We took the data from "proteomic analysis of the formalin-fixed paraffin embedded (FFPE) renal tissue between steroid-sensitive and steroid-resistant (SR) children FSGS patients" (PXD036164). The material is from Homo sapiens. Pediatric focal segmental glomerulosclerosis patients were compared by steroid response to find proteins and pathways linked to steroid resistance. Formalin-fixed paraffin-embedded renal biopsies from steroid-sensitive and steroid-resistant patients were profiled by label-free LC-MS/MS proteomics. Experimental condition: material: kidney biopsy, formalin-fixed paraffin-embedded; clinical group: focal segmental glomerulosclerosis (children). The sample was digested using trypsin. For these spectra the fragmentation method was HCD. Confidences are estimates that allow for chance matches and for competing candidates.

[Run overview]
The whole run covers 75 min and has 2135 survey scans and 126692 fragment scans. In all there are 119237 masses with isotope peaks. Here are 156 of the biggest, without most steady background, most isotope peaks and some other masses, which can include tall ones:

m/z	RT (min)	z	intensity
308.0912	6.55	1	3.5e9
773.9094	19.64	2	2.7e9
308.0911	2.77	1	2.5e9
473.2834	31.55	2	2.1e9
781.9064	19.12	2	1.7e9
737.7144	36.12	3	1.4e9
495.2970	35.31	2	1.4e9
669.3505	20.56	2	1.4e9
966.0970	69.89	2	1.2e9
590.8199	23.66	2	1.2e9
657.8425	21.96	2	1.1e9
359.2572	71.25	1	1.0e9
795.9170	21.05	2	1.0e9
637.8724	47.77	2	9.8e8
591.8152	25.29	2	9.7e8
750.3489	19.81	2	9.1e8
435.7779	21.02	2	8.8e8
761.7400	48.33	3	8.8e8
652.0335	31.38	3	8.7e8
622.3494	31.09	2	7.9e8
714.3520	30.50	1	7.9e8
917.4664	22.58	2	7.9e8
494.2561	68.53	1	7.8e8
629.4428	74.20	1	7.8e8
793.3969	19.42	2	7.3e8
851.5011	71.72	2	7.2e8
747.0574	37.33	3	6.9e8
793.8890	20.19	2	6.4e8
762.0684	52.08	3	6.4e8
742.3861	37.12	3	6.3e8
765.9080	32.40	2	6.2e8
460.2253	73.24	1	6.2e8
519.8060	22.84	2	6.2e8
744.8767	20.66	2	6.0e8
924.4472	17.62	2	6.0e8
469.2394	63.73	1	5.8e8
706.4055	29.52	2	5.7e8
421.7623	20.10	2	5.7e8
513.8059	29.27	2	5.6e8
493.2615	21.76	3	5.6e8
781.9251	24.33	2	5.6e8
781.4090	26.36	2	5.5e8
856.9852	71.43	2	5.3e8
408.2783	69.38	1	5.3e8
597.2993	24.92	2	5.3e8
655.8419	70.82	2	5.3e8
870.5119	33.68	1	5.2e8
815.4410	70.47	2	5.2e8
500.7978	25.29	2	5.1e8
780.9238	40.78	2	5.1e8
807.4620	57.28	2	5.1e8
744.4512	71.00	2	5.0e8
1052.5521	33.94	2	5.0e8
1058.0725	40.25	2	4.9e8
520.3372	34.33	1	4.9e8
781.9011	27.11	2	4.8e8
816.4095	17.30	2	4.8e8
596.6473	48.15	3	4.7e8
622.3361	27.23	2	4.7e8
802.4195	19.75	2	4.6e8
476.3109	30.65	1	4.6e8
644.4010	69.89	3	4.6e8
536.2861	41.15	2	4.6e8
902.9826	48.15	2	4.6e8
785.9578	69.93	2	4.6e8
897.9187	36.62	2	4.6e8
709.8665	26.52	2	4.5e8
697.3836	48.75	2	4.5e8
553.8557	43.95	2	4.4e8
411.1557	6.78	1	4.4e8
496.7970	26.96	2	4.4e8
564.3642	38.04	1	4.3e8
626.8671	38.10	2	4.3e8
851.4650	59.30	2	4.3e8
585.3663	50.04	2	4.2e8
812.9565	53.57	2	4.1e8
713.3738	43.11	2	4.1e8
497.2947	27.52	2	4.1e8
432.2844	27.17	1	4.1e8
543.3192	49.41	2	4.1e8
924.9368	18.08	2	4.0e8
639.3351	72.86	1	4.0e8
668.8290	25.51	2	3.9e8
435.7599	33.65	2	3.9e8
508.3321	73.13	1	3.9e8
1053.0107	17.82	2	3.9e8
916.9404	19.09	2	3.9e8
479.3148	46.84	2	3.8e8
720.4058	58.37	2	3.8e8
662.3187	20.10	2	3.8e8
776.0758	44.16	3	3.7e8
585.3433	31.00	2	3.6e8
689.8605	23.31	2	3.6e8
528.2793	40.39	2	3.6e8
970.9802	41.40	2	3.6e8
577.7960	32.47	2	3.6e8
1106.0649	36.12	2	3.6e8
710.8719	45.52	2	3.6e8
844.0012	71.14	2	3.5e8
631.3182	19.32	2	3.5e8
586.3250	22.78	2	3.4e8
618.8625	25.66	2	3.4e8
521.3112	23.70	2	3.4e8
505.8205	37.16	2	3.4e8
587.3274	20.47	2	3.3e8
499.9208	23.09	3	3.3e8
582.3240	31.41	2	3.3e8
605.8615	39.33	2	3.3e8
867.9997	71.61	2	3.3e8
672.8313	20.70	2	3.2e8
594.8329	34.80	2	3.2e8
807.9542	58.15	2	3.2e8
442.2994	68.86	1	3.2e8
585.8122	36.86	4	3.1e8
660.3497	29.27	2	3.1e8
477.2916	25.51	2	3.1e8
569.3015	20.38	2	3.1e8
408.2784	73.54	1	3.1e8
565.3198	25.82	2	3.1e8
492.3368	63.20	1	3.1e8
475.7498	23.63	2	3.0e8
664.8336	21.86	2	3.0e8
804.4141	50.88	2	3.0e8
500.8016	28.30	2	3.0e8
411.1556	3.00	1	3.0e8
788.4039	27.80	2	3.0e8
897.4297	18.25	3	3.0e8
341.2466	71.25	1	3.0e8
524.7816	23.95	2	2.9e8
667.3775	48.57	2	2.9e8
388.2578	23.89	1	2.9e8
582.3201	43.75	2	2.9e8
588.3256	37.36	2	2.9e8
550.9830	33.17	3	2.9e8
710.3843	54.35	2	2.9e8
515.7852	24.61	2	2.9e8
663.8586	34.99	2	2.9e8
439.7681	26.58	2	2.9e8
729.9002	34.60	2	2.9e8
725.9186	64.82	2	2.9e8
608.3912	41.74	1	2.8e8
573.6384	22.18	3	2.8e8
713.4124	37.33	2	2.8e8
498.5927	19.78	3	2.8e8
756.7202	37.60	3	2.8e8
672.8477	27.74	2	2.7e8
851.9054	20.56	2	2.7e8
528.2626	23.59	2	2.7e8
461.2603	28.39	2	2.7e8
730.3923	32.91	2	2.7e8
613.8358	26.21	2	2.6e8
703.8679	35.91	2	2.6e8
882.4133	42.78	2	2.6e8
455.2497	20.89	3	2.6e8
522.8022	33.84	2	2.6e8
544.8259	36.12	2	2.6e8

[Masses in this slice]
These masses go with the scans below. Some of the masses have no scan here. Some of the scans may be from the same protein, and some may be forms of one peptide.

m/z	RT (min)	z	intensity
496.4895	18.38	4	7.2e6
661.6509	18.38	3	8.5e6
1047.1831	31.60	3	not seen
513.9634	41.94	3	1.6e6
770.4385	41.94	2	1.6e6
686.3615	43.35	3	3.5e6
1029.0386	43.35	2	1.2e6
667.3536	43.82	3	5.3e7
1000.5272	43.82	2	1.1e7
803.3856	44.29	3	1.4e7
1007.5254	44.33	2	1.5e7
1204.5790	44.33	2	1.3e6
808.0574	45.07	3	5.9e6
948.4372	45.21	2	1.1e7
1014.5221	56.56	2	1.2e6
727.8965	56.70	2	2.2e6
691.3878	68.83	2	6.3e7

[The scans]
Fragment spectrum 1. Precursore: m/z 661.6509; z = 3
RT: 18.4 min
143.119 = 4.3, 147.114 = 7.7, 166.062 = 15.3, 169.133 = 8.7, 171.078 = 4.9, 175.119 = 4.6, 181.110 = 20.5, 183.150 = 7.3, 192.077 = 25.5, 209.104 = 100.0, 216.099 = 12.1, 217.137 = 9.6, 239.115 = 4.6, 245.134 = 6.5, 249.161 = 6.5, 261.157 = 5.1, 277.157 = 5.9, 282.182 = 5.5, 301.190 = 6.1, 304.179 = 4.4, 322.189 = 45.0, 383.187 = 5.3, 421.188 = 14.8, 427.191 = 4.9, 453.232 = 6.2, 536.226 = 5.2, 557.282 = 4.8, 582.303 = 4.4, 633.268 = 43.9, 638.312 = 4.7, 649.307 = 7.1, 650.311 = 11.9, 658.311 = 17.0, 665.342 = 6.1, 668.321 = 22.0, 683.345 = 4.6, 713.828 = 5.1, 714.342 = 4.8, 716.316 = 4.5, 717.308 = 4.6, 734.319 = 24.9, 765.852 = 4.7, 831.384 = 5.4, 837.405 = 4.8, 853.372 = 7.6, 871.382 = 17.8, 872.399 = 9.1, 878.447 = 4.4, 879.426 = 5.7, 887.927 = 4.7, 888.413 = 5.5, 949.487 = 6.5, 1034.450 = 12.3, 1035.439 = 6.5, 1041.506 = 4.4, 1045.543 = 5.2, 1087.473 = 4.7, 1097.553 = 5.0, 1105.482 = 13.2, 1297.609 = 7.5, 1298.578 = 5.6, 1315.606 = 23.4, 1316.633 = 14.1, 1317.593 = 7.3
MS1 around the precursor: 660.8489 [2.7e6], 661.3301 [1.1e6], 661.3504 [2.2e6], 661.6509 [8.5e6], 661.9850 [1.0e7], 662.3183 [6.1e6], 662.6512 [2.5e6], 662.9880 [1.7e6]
Peak identities: 147.11 (y1+), 261.16 (y2+), 421.19 (y3+), 633.27 (y5+), 734.32 (y6+), 871.38 (y7+), 1034.45 (y8+), 1105.48 (y9+), 1315.61 (y11+), 658.31 (y11++), 765.85 (y13++), 831.38 (y14++), 887.93 (y15++), 209.10 (b2+), 322.19 (b3+), 453.23 (b4+), 668.32 (b6+), 383.19 (b7++), 878.45 (b8+), 949.49 (b9+), 716.32 (y6-H2O+), 853.37 (y7-H2O+), 427.19 (y7-H2O++), 1087.47 (y9-H2O+), 1297.61 (y11-H2O+), 1298.58 (y11-NH3+), 649.31 (y11-H2O++), 713.83 (y12-NH3++), 304.18 (b3-H2O+), 650.31 (b6-H2O+), 181.11 (a2+), 216.10 (int(SQ)), 217.14 (int(LM-CO)), 239.12 (int(HT)), 245.13 (int(LM)), 282.18 (int(PLA)), 582.30 (int(PLAYH))
Peptide call: AHLMSQPLAYHTPDC(cam)NK
Posterior probability: 99%
Source protein: Betaine--homocysteine S-methyltransferase 1 (BHMT, Q93088)

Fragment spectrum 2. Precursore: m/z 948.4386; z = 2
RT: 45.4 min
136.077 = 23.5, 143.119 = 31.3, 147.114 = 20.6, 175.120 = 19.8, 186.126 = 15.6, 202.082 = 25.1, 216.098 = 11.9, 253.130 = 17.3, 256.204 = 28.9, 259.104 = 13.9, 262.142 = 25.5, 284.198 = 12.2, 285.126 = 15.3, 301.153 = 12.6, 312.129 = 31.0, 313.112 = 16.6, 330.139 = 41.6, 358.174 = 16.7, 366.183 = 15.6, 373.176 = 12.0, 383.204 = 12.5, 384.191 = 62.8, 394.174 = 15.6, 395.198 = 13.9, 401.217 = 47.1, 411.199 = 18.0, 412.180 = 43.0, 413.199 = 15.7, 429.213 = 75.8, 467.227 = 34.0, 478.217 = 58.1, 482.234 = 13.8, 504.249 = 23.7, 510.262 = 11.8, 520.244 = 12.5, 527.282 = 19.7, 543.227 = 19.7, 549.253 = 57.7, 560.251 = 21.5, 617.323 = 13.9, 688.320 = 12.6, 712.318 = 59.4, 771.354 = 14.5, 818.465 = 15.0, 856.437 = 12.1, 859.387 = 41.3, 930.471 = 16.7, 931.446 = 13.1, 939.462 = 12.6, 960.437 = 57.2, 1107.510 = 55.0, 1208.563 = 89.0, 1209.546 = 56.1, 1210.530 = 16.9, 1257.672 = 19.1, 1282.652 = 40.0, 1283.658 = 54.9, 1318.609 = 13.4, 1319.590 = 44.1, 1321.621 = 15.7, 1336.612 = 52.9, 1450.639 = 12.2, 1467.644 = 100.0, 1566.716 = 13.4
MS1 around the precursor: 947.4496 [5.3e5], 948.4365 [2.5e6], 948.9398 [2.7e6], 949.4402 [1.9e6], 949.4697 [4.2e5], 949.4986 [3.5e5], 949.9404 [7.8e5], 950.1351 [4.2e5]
Peak identities: 147.11 (y1+), 262.14 (y2+), 478.22 (y4+), 549.25 (y5+), 712.32 (y6+), 859.39 (y7+), 960.44 (y8+), 1107.51 (y9+), 1208.56 (y10+), 1336.61 (y11+), 1467.64 (y12+), 1566.72 (y13+), 216.10 (b3+), 330.14 (b4+), 429.21 (b5+), 560.25 (b6+), 688.32 (b7+), 373.18 (y3-H2O+), 1318.61 (y11-H2O+), 1319.59 (y11-NH3+), 1450.64 (y12-NH3+), 312.13 (b4-H2O+), 313.11 (b4-NH3+), 411.20 (b5-H2O+), 412.18 (b5-NH3+), 543.23 (b6-NH3+), 771.35 (b8-H2O+), 401.22 (a5+), 202.08 (int(SN)), 259.10 (int(GSN)), 301.15 (int(SNV)), 358.17 (int(GSNV)), 136.08 (Y immonium)
Peptide call: AGSNVMQTFTFYASEDK
Posterior probability: 99%
Source protein: Betaine--homocysteine S-methyltransferase 1 (BHMT, Q93088)

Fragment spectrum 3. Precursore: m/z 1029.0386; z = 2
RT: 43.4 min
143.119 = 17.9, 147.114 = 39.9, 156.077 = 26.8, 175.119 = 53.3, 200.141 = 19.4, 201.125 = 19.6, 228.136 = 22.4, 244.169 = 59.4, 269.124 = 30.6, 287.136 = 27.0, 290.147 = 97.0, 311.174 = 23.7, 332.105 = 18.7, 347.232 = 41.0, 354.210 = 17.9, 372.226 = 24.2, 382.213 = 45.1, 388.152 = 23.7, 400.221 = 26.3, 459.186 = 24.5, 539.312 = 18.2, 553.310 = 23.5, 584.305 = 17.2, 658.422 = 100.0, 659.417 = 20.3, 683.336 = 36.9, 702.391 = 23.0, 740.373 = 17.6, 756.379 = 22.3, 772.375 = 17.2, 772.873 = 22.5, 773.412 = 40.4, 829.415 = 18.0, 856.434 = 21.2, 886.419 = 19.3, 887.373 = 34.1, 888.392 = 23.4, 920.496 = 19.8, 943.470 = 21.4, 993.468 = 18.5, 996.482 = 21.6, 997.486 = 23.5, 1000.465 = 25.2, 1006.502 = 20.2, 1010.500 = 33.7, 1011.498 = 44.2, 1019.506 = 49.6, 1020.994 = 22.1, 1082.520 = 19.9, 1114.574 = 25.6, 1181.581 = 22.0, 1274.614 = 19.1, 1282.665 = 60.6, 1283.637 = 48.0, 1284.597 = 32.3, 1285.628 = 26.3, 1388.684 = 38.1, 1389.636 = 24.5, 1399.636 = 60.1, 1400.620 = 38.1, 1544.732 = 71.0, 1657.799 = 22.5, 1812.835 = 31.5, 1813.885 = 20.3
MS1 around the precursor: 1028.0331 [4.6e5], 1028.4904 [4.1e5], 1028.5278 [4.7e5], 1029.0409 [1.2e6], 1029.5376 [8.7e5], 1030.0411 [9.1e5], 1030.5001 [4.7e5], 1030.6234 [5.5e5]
Peak identities: 147.11 (y1+), 347.23 (y3+), 658.42 (y6+), 920.50 (y8+), 1114.57 (y9+), 1274.61 (y10+), 1388.68 (y11+), 1544.73 (y13+), 772.87 (y13++), 829.42 (y14++), 287.14 (b4+), 400.22 (b5+), 943.47 (b10+), 1284.60 (b12+), 1399.64 (b13+), 269.12 (b4-H2O+), 382.21 (b5-H2O+)
Peptide call: AGASIIGVNC(cam)H(cam)FDPTISLK
Posterior probability: 90%
Source protein: Betaine--homocysteine S-methyltransferase 1 (BHMT, Q93088)

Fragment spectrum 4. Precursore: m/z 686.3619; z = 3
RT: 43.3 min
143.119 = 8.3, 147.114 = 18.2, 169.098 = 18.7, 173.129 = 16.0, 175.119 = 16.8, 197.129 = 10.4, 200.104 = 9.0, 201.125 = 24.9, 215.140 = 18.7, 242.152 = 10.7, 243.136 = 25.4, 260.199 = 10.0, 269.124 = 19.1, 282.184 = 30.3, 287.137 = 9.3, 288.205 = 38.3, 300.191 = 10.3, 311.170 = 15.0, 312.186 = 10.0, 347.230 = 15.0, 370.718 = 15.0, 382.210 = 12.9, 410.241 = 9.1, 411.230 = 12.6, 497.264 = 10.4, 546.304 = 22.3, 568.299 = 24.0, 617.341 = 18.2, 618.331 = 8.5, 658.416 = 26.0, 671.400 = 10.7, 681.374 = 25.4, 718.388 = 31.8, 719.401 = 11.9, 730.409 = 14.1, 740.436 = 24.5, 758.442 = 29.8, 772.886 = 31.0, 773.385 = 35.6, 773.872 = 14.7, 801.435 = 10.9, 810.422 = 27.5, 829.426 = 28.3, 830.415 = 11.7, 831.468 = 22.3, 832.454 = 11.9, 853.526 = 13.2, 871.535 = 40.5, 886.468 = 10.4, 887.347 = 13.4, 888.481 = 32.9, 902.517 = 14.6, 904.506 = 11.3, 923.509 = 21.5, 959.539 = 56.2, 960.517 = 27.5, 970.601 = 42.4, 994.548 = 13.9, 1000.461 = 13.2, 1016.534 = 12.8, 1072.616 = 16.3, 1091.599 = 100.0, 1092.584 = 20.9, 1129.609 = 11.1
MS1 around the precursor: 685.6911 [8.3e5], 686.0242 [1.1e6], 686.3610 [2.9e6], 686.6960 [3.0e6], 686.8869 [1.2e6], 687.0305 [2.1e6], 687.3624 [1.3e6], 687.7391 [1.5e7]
Peak identities: 147.11 (y1+), 260.20 (y2+), 347.23 (y3+), 658.42 (y6+), 772.89 (y13++), 829.43 (y14++), 200.10 (b3+), 287.14 (b4+), 269.12 (b4-H2O+), 382.21 (b5-H2O+), 773.39 (y13++ 13C)
Peptide call: AGASIIGVNC(cam)H(cam)FDPTISLK
Posterior probability: 35%
Source protein: Betaine--homocysteine S-methyltransferase 1 (BHMT, Q93088), if the peptide is right

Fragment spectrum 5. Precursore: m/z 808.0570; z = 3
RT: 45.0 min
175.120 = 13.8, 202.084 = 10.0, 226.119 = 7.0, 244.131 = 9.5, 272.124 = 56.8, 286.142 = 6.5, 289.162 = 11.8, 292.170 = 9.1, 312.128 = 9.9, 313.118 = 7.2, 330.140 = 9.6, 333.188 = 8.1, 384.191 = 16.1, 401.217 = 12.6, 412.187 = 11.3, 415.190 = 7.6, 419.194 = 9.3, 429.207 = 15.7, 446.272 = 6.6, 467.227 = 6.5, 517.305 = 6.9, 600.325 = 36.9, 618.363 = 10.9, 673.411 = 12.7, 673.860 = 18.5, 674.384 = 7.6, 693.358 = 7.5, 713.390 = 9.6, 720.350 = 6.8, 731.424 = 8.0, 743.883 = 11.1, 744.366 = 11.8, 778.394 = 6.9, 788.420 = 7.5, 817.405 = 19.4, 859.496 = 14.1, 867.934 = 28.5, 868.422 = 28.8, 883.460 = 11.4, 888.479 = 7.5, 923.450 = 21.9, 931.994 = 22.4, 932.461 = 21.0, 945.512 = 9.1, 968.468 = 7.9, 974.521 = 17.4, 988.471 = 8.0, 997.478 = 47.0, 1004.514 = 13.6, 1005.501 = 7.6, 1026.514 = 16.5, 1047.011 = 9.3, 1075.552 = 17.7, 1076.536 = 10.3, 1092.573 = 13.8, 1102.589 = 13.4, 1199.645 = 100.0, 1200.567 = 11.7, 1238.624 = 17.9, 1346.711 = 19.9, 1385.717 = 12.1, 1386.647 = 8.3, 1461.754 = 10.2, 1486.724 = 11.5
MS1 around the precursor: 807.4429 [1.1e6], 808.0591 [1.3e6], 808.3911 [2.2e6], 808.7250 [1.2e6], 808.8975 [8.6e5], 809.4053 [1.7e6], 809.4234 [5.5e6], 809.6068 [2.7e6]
Compared with scan 2, this peptide measures about 526.29 Da heavier. Shared peaks include that scan's b4+ and b5+. Shifted by that mass: scan 2's y1+ to 673.41 (y5+ here), y2+ to 788.42 (y6+ here), y4+ to 1004.51 (y8+ here), y5+ to 1075.55 (y9+ here), y6+ to 1238.62 (y10+ here).
Peak identities: 175.12 (y1+), 289.16 (y2+), 673.41 (y5+), 788.42 (y6+), 1004.51 (y8+), 1075.55 (y9+), 1238.62 (y10+), 1486.72 (y12+), 743.88 (y12++), 817.41 (y13++), 867.93 (y14++), 997.48 (y16++), 1047.01 (y17++), 330.14 (b4+), 429.21 (b5+), 923.45 (y15-NH3++), 988.47 (y16-H2O++), 312.13 (b4-H2O+), 313.12 (b4-NH3+), 412.19 (b5-NH3+), 401.22 (a5+)
Peptide call: AGSNVMQTFTFYASEDK(me)LENR
Posterior probability: 55%
Not ruled out: AGSNVMQTFTFYASEDKLE(me)NR 30%
Source protein: Betaine--homocysteine S-methyltransferase 1 (BHMT, Q93088)

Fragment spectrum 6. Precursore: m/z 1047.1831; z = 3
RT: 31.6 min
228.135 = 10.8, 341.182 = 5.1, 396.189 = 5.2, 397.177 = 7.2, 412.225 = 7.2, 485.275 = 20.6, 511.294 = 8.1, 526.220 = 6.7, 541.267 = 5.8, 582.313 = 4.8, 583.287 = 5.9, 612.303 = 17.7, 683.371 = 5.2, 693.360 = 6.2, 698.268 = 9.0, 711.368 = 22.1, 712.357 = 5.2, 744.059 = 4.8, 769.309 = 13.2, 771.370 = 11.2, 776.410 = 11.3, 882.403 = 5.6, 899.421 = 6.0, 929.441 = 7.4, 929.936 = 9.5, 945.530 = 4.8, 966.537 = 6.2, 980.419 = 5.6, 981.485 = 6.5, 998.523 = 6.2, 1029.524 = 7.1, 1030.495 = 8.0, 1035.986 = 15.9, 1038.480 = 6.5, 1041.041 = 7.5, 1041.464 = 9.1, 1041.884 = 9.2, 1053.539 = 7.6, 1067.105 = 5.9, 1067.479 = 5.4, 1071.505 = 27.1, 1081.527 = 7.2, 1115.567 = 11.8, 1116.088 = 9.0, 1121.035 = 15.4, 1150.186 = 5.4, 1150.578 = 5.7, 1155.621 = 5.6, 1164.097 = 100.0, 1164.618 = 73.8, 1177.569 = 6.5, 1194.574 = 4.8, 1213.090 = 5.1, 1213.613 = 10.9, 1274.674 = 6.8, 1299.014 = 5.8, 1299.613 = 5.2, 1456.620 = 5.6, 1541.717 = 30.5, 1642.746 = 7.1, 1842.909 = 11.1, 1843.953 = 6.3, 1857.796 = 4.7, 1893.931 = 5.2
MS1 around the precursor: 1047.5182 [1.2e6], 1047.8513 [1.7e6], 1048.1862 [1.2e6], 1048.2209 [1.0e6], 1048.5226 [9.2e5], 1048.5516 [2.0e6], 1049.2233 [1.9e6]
Peak identities: 1081.53 (y9+), 541.27 (y9++), 1194.57 (y10+), 1541.72 (y13+), 771.37 (y13++), 929.44 (y16++), 1035.99 (y19++), 1071.51 (y20++), 1121.04 (y21++), 1213.09 (y23++), 228.14 (b2+), 899.42 (b9+), 1177.57 (y10-NH3+), 396.19 (b4-H2O+), 397.18 (b4-NH3+), 526.22 (b5-NH3+), 698.27 (b7-NH3+), 769.31 (b8-NH3+), 929.94 (y16++ 13C)
Peptide call: QVADEGDALVAGGVSQTPSYLSC(cam)K(me)SETEVK
Posterior probability: 20%
Not ruled out: QVADEGDALVAGGVSQTPSYLSC(cam)KSE(me)TEVK 5%; QVADEGDALVAGGVSQTPSYLSC(cam)KSETE(me)VK 5%
Source protein: Betaine--homocysteine S-methyltransferase 1 (BHMT, Q93088), if the peptide is right

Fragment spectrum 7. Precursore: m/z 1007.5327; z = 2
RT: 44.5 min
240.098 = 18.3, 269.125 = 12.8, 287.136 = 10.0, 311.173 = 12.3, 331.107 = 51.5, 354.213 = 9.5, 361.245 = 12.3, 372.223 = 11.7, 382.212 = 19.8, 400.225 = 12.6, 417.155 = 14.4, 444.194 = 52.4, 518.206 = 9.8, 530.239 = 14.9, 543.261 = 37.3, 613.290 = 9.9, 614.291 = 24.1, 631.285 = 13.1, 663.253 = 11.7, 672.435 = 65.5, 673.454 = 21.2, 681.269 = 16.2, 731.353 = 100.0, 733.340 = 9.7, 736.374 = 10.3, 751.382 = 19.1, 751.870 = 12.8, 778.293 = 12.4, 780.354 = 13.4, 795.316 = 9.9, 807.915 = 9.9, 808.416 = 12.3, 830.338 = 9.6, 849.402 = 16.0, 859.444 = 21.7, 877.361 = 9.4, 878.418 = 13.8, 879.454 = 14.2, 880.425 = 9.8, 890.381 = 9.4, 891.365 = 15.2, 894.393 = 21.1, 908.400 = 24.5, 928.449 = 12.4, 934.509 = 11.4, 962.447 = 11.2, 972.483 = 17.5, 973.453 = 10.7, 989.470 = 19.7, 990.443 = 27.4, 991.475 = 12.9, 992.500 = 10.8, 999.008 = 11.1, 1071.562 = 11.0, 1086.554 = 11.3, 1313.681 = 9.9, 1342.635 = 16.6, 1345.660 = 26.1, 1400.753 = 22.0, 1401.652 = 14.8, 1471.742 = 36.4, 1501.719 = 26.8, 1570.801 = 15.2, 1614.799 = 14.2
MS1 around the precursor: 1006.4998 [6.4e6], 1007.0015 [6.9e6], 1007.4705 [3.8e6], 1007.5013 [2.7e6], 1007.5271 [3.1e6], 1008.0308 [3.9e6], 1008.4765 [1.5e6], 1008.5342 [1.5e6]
Peak identities: no ion series assigned
Peptide call: no confident match

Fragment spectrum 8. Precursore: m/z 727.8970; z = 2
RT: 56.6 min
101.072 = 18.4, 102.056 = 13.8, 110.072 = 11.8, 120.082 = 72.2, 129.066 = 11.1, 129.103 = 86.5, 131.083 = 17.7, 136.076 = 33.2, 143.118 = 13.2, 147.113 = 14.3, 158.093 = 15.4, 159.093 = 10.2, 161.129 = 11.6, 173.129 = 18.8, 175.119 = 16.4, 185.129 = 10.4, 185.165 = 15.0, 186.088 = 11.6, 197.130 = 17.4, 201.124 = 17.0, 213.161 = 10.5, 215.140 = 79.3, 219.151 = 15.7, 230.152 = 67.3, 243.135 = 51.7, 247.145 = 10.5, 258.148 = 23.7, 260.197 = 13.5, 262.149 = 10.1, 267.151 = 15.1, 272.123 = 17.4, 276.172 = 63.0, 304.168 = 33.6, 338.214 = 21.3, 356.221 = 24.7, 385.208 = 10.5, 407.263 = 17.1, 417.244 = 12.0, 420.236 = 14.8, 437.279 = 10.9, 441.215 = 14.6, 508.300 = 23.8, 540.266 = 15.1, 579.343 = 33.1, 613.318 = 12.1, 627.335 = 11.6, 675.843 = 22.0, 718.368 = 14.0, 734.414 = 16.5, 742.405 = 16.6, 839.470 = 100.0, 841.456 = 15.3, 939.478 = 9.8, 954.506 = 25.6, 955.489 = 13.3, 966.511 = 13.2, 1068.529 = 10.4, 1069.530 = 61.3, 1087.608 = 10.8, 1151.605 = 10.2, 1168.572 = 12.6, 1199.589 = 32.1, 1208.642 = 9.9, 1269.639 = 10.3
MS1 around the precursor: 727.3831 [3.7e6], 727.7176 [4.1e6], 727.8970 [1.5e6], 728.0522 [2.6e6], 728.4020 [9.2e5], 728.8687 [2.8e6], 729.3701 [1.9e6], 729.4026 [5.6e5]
Peak identities: no ion series assigned
Peptide call: no reliable match

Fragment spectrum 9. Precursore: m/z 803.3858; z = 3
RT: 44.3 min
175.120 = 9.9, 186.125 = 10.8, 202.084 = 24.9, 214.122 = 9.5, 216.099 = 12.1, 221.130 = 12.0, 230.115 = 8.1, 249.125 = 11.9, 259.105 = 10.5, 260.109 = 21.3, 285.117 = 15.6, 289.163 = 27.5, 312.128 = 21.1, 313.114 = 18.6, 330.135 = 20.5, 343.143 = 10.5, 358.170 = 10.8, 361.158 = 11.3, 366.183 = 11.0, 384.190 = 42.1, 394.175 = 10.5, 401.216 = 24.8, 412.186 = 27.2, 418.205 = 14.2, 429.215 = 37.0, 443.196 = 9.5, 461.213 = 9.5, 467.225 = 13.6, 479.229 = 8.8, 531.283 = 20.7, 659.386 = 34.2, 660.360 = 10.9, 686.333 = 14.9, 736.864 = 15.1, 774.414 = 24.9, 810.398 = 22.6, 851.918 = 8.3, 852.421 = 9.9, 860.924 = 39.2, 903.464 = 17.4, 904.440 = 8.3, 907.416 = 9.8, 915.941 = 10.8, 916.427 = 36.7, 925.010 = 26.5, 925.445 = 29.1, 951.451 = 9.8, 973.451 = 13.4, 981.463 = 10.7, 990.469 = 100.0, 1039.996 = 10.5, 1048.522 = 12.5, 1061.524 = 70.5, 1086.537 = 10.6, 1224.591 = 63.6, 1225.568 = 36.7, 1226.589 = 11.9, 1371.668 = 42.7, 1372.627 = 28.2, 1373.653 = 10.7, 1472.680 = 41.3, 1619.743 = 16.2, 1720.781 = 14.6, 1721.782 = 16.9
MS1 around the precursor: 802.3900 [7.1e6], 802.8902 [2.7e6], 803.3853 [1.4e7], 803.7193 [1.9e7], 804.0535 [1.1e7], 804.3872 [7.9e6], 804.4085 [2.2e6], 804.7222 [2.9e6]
Compared with scan 2, the neutral mass is about 512.27 Da heavier. Recurring here: scan 2's b3+, b4+ and b5+. Shifted by that mass: scan 2's y1+ to 659.39 (y5+ here), y2+ to 774.41 (y6+ here), y4+ to 990.47 (y8+ here), y5+ to 1061.52 (y9+ here), y6+ to 1224.59 (y10+ here).
Peak identities: 175.12 (y1+), 289.16 (y2+), 418.21 (y3+), 531.28 (y4+), 659.39 (y5+), 774.41 (y6+), 903.46 (y7+), 990.47 (y8+), 1061.52 (y9+), 1224.59 (y10+), 1371.67 (y11+), 686.33 (y11++), 1472.68 (y12+), 736.86 (y12++), 1619.74 (y13+), 810.40 (y13++), 860.92 (y14++), 1040.00 (y17++), 216.10 (b3+), 330.14 (b4+), 429.22 (b5+), 973.45 (y8-NH3+), 851.92 (y14-H2O++), 915.94 (y15-H2O++), 916.43 (y15-NH3++), 981.46 (y16-H2O++), 312.13 (b4-H2O+), 313.11 (b4-NH3+), 412.19 (b5-NH3+), 401.22 (a5+), 186.13 (int(NV-CO)), 202.08 (int(SN)), 214.12 (int(NV)), 221.13 (int(TF-CO)), 230.12 (int(QT)), 249.13 (int(TF)), 259.11 (int(GSN)), 260.11 (int(MQ)), 343.14 (int(MQT-H2O)), 361.16 (int(MQT)), 852.42 (y14-H2O++ 13C)
Peptide call: AGSNVMQTFTFYASEDKLENR
Posterior probability: 99%
Source protein: Betaine--homocysteine S-methyltransferase 1 (BHMT, Q93088)

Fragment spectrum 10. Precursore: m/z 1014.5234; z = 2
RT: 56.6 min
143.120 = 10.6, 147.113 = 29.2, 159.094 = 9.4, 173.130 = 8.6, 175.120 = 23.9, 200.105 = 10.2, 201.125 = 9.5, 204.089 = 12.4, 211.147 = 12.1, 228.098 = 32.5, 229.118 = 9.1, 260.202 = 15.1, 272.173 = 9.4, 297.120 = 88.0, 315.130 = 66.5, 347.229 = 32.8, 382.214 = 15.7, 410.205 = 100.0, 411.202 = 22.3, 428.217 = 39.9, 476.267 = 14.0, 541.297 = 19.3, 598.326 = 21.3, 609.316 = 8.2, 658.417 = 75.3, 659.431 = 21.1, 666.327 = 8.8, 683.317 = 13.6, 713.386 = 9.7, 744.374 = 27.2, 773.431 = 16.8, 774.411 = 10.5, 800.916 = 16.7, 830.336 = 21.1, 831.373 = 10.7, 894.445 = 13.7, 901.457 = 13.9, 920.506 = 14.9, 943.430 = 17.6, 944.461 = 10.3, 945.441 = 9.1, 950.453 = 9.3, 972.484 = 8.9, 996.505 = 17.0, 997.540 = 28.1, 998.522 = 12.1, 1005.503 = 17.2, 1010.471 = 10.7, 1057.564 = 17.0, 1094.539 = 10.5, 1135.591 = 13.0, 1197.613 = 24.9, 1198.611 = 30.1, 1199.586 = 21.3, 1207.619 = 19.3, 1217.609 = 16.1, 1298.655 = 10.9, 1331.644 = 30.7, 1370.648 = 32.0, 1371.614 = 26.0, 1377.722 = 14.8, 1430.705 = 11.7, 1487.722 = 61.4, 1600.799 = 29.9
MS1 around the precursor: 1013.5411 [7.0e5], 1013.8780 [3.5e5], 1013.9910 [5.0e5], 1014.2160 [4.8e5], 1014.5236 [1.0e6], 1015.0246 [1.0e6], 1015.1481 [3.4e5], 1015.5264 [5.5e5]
Against scan 3, this peptide measures about 29.03 Da lighter. Shared peaks include scan 3's y1+, y3+, y6+ and y8+.
Peak identities: 147.11 (y1+), 260.20 (y2+), 347.23 (y3+), 658.42 (y6+), 773.43 (y7+), 920.51 (y8+), 1057.56 (y9+), 1217.61 (y10+), 1331.64 (y11+), 666.33 (y11++), 1430.71 (y12+), 1487.72 (y13+), 744.37 (y13++), 1600.80 (y14+), 800.92 (y14++), 228.10 (b3+), 315.13 (b4+), 428.22 (b5+), 541.30 (b6+), 598.33 (b7+), 1199.59 (y10-H2O+), 297.12 (b4-H2O+), 410.21 (b5-H2O+), 200.11 (a3+), 1005.50 (precursor-H2O++), 173.13 (int(SI-CO)), 201.13 (int(SI))
Peptide call: (fo)-AGASIIGVNC(cam)HFDPTISLK
Posterior probability: 90%
Source protein: Betaine--homocysteine S-methyltransferase 1 (BHMT, Q93088)

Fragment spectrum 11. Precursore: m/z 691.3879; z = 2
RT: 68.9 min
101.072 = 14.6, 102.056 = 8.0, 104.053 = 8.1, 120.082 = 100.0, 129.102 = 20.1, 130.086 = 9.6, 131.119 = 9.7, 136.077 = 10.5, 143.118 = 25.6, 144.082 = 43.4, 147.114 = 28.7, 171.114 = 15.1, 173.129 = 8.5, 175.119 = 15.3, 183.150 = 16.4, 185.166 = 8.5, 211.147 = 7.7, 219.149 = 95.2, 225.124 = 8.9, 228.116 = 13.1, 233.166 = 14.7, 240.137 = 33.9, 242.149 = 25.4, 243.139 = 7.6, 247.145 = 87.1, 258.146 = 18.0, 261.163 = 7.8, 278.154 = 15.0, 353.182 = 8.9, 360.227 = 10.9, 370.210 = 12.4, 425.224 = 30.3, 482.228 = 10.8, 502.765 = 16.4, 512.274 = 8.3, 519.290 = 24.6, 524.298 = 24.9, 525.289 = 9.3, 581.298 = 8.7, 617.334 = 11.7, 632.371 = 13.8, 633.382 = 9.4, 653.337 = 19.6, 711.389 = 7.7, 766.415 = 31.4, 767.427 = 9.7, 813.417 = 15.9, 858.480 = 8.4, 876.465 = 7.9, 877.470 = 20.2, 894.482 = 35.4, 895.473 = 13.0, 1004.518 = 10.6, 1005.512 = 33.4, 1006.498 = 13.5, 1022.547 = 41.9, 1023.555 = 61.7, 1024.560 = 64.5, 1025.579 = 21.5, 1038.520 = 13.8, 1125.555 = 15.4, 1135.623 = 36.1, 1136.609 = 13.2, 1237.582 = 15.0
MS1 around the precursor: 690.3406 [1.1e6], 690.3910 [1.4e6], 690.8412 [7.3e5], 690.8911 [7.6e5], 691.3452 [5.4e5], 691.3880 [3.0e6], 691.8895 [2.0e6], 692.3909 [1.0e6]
Peak identities: 147.11 (y1+), 278.15 (y2+), 425.22 (y3+), 524.30 (y4+), 653.34 (y5+), 766.42 (y6+), 894.48 (y7+), 1022.55 (y8+), 1135.62 (y9+), 247.15 (b2+), 360.23 (b3+), 858.48 (b7+), 129.10 (y1-H2O+), 130.09 (y1-NH3+), 876.47 (y7-H2O+), 1004.52 (y8-H2O+), 1005.51 (y8-NH3+), 502.77 (y8-H2O++), 219.15 (a2+), 233.17 (int(FL-CO)), 242.15 (int(LQ)), 261.16 (int(FL)), 370.21 (int(LQQ)), 101.07 (Q immonium), 102.06 (E immonium), 104.05 (M immonium), 120.08 (F immonium)
Peptide call: VFLQQLEVFMK
Posterior probability: 99%
Source protein: Betaine--homocysteine S-methyltransferase 1 (BHMT, Q93088)

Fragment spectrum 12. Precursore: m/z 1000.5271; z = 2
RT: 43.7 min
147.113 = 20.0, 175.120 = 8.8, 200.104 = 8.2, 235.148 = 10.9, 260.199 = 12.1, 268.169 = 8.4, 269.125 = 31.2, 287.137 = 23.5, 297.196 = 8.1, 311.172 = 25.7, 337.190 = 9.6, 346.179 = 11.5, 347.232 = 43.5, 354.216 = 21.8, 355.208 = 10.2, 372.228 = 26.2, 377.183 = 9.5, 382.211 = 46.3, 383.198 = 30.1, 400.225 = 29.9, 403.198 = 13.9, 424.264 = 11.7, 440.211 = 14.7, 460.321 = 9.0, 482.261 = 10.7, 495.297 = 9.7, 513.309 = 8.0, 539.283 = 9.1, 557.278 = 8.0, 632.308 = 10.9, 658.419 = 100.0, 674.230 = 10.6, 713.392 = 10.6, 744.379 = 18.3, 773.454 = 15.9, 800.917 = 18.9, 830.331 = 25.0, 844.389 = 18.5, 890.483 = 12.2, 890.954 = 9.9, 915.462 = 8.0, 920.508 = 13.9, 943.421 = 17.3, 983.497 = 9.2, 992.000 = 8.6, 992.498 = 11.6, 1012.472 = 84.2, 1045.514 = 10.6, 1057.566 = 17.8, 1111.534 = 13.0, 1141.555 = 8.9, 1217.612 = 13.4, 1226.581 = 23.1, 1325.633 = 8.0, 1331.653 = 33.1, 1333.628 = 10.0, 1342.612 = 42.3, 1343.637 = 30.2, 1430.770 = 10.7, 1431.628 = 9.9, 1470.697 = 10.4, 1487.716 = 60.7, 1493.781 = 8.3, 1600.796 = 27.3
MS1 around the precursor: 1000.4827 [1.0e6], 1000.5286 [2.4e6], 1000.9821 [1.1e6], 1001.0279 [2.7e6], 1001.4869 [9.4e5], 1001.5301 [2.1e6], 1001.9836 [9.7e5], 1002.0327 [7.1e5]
Relative to scan 3, this peptide measures about 57.02 Da lighter. Shared peaks include scan 3's b4+, b5+, y1+, y3+, y6+ and y8+. Moved by the same mass: that scan's b13+ to 1342.61, y9+ to 1057.57, y10+ to 1217.61, y11+ to 1331.65, y13+ to 1487.72.
Peak identities: 147.11 (y1+), 260.20 (y2+), 347.23 (y3+), 460.32 (y4+), 658.42 (y6+), 773.45 (y7+), 920.51 (y8+), 1057.57 (y9+), 1217.61 (y10+), 1331.65 (y11+), 1487.72 (y13+), 744.38 (y13++), 1600.80 (y14+), 800.92 (y14++), 200.10 (b3+), 287.14 (b4+), 400.23 (b5+), 513.31 (b6+), 1342.61 (b13+), 1470.70 (y13-NH3+), 269.13 (b4-H2O+), 382.21 (b5-H2O+), 495.30 (b6-H2O+), 372.23 (a5+), 992.00 (precursor-NH3++), 992.50 (precursor-NH3++ 13C)
Peptide call: AGASIIGVNC(cam)HFDPTISLK
Posterior probability: 99%
Source protein: Betaine--homocysteine S-methyltransferase 1 (BHMT, Q93088)

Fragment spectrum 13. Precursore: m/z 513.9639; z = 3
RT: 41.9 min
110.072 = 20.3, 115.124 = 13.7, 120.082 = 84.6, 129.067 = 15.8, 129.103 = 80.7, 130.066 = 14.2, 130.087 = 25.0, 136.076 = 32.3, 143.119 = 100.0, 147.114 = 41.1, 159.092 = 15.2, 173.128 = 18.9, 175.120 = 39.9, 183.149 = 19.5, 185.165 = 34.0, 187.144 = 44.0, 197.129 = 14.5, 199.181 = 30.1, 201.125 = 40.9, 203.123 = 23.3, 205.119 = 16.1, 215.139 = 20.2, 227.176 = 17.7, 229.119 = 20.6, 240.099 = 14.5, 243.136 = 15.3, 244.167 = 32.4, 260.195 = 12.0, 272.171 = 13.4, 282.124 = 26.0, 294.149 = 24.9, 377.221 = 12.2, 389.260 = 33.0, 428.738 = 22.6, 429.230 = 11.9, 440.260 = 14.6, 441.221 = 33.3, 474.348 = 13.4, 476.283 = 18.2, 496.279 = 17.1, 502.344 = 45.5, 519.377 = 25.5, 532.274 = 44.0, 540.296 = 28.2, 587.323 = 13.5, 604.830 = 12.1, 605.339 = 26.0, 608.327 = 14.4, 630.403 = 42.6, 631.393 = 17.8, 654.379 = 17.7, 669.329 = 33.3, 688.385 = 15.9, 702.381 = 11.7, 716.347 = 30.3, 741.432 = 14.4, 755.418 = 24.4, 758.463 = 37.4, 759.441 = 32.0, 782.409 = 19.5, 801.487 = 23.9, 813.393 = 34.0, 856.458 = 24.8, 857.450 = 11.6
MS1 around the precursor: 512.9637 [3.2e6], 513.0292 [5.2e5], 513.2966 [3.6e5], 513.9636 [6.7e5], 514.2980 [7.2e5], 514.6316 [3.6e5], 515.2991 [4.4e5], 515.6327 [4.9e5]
Peak identities: 147.11 (y1+), 294.15 (y2+), 441.22 (y3+), 540.30 (y4+), 669.33 (y5+), 782.41 (y6+), 389.26 (b3+), 502.34 (b4+), 630.40 (b5+), 758.46 (b6+), 129.10 (y1-H2O+), 130.09 (y1-NH3+), 377.22 (y3-CH4SO+), 741.43 (b6-NH3+), 688.39 (b11-H2O++), 115.12 (a1+), 474.35 (a4+), 120.08 (F immonium)
Peptide call: K(me)VFLQQLEVFM(ox)K
Posterior probability: 90%
Source protein: Betaine--homocysteine S-methyltransferase 1 (BHMT, Q93088)

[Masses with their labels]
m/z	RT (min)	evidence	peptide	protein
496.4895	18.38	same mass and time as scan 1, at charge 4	AHLMSQPLAYHTPDC(cam)NK	BHMT
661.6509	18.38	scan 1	AHLMSQPLAYHTPDC(cam)NK	BHMT
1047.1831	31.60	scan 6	QVADEGDALVAGGVSQTPSYLSC(cam)K(me)SETEVK (only a guess)	BHMT, if the peptide is right
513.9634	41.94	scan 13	K(me)VFLQQLEVFM(ox)K	BHMT
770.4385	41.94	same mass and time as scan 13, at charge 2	K(me)VFLQQLEVFM(ox)K	BHMT
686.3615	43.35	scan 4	AGASIIGVNC(cam)H(cam)FDPTISLK (only a guess)	BHMT, if the peptide is right
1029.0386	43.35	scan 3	AGASIIGVNC(cam)H(cam)FDPTISLK	BHMT
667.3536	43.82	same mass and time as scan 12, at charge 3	AGASIIGVNC(cam)HFDPTISLK	BHMT
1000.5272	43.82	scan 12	AGASIIGVNC(cam)HFDPTISLK	BHMT
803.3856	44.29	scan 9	AGSNVMQTFTFYASEDKLENR	BHMT
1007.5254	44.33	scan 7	no label	-
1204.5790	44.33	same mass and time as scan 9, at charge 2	AGSNVMQTFTFYASEDKLENR	BHMT
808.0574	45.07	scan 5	AGSNVMQTFTFYASEDK(me)LENR (site uncertain)	BHMT
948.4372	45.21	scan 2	AGSNVMQTFTFYASEDK	BHMT
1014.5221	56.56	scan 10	(fo)-AGASIIGVNC(cam)HFDPTISLK	BHMT
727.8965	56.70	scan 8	no label	-
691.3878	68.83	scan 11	VFLQQLEVFMK	BHMT

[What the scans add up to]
- Scans 1, 2, 3, 5, 9, 10, 11, 12 and 13: 6 peptides of Betaine--homocysteine S-methyltransferase 1 (BHMT, Q93088). These scans cover residues 66-86, 139-150, 208-226 and 242-258 of its 406 residues. Scans 4 and 6 may belong here too.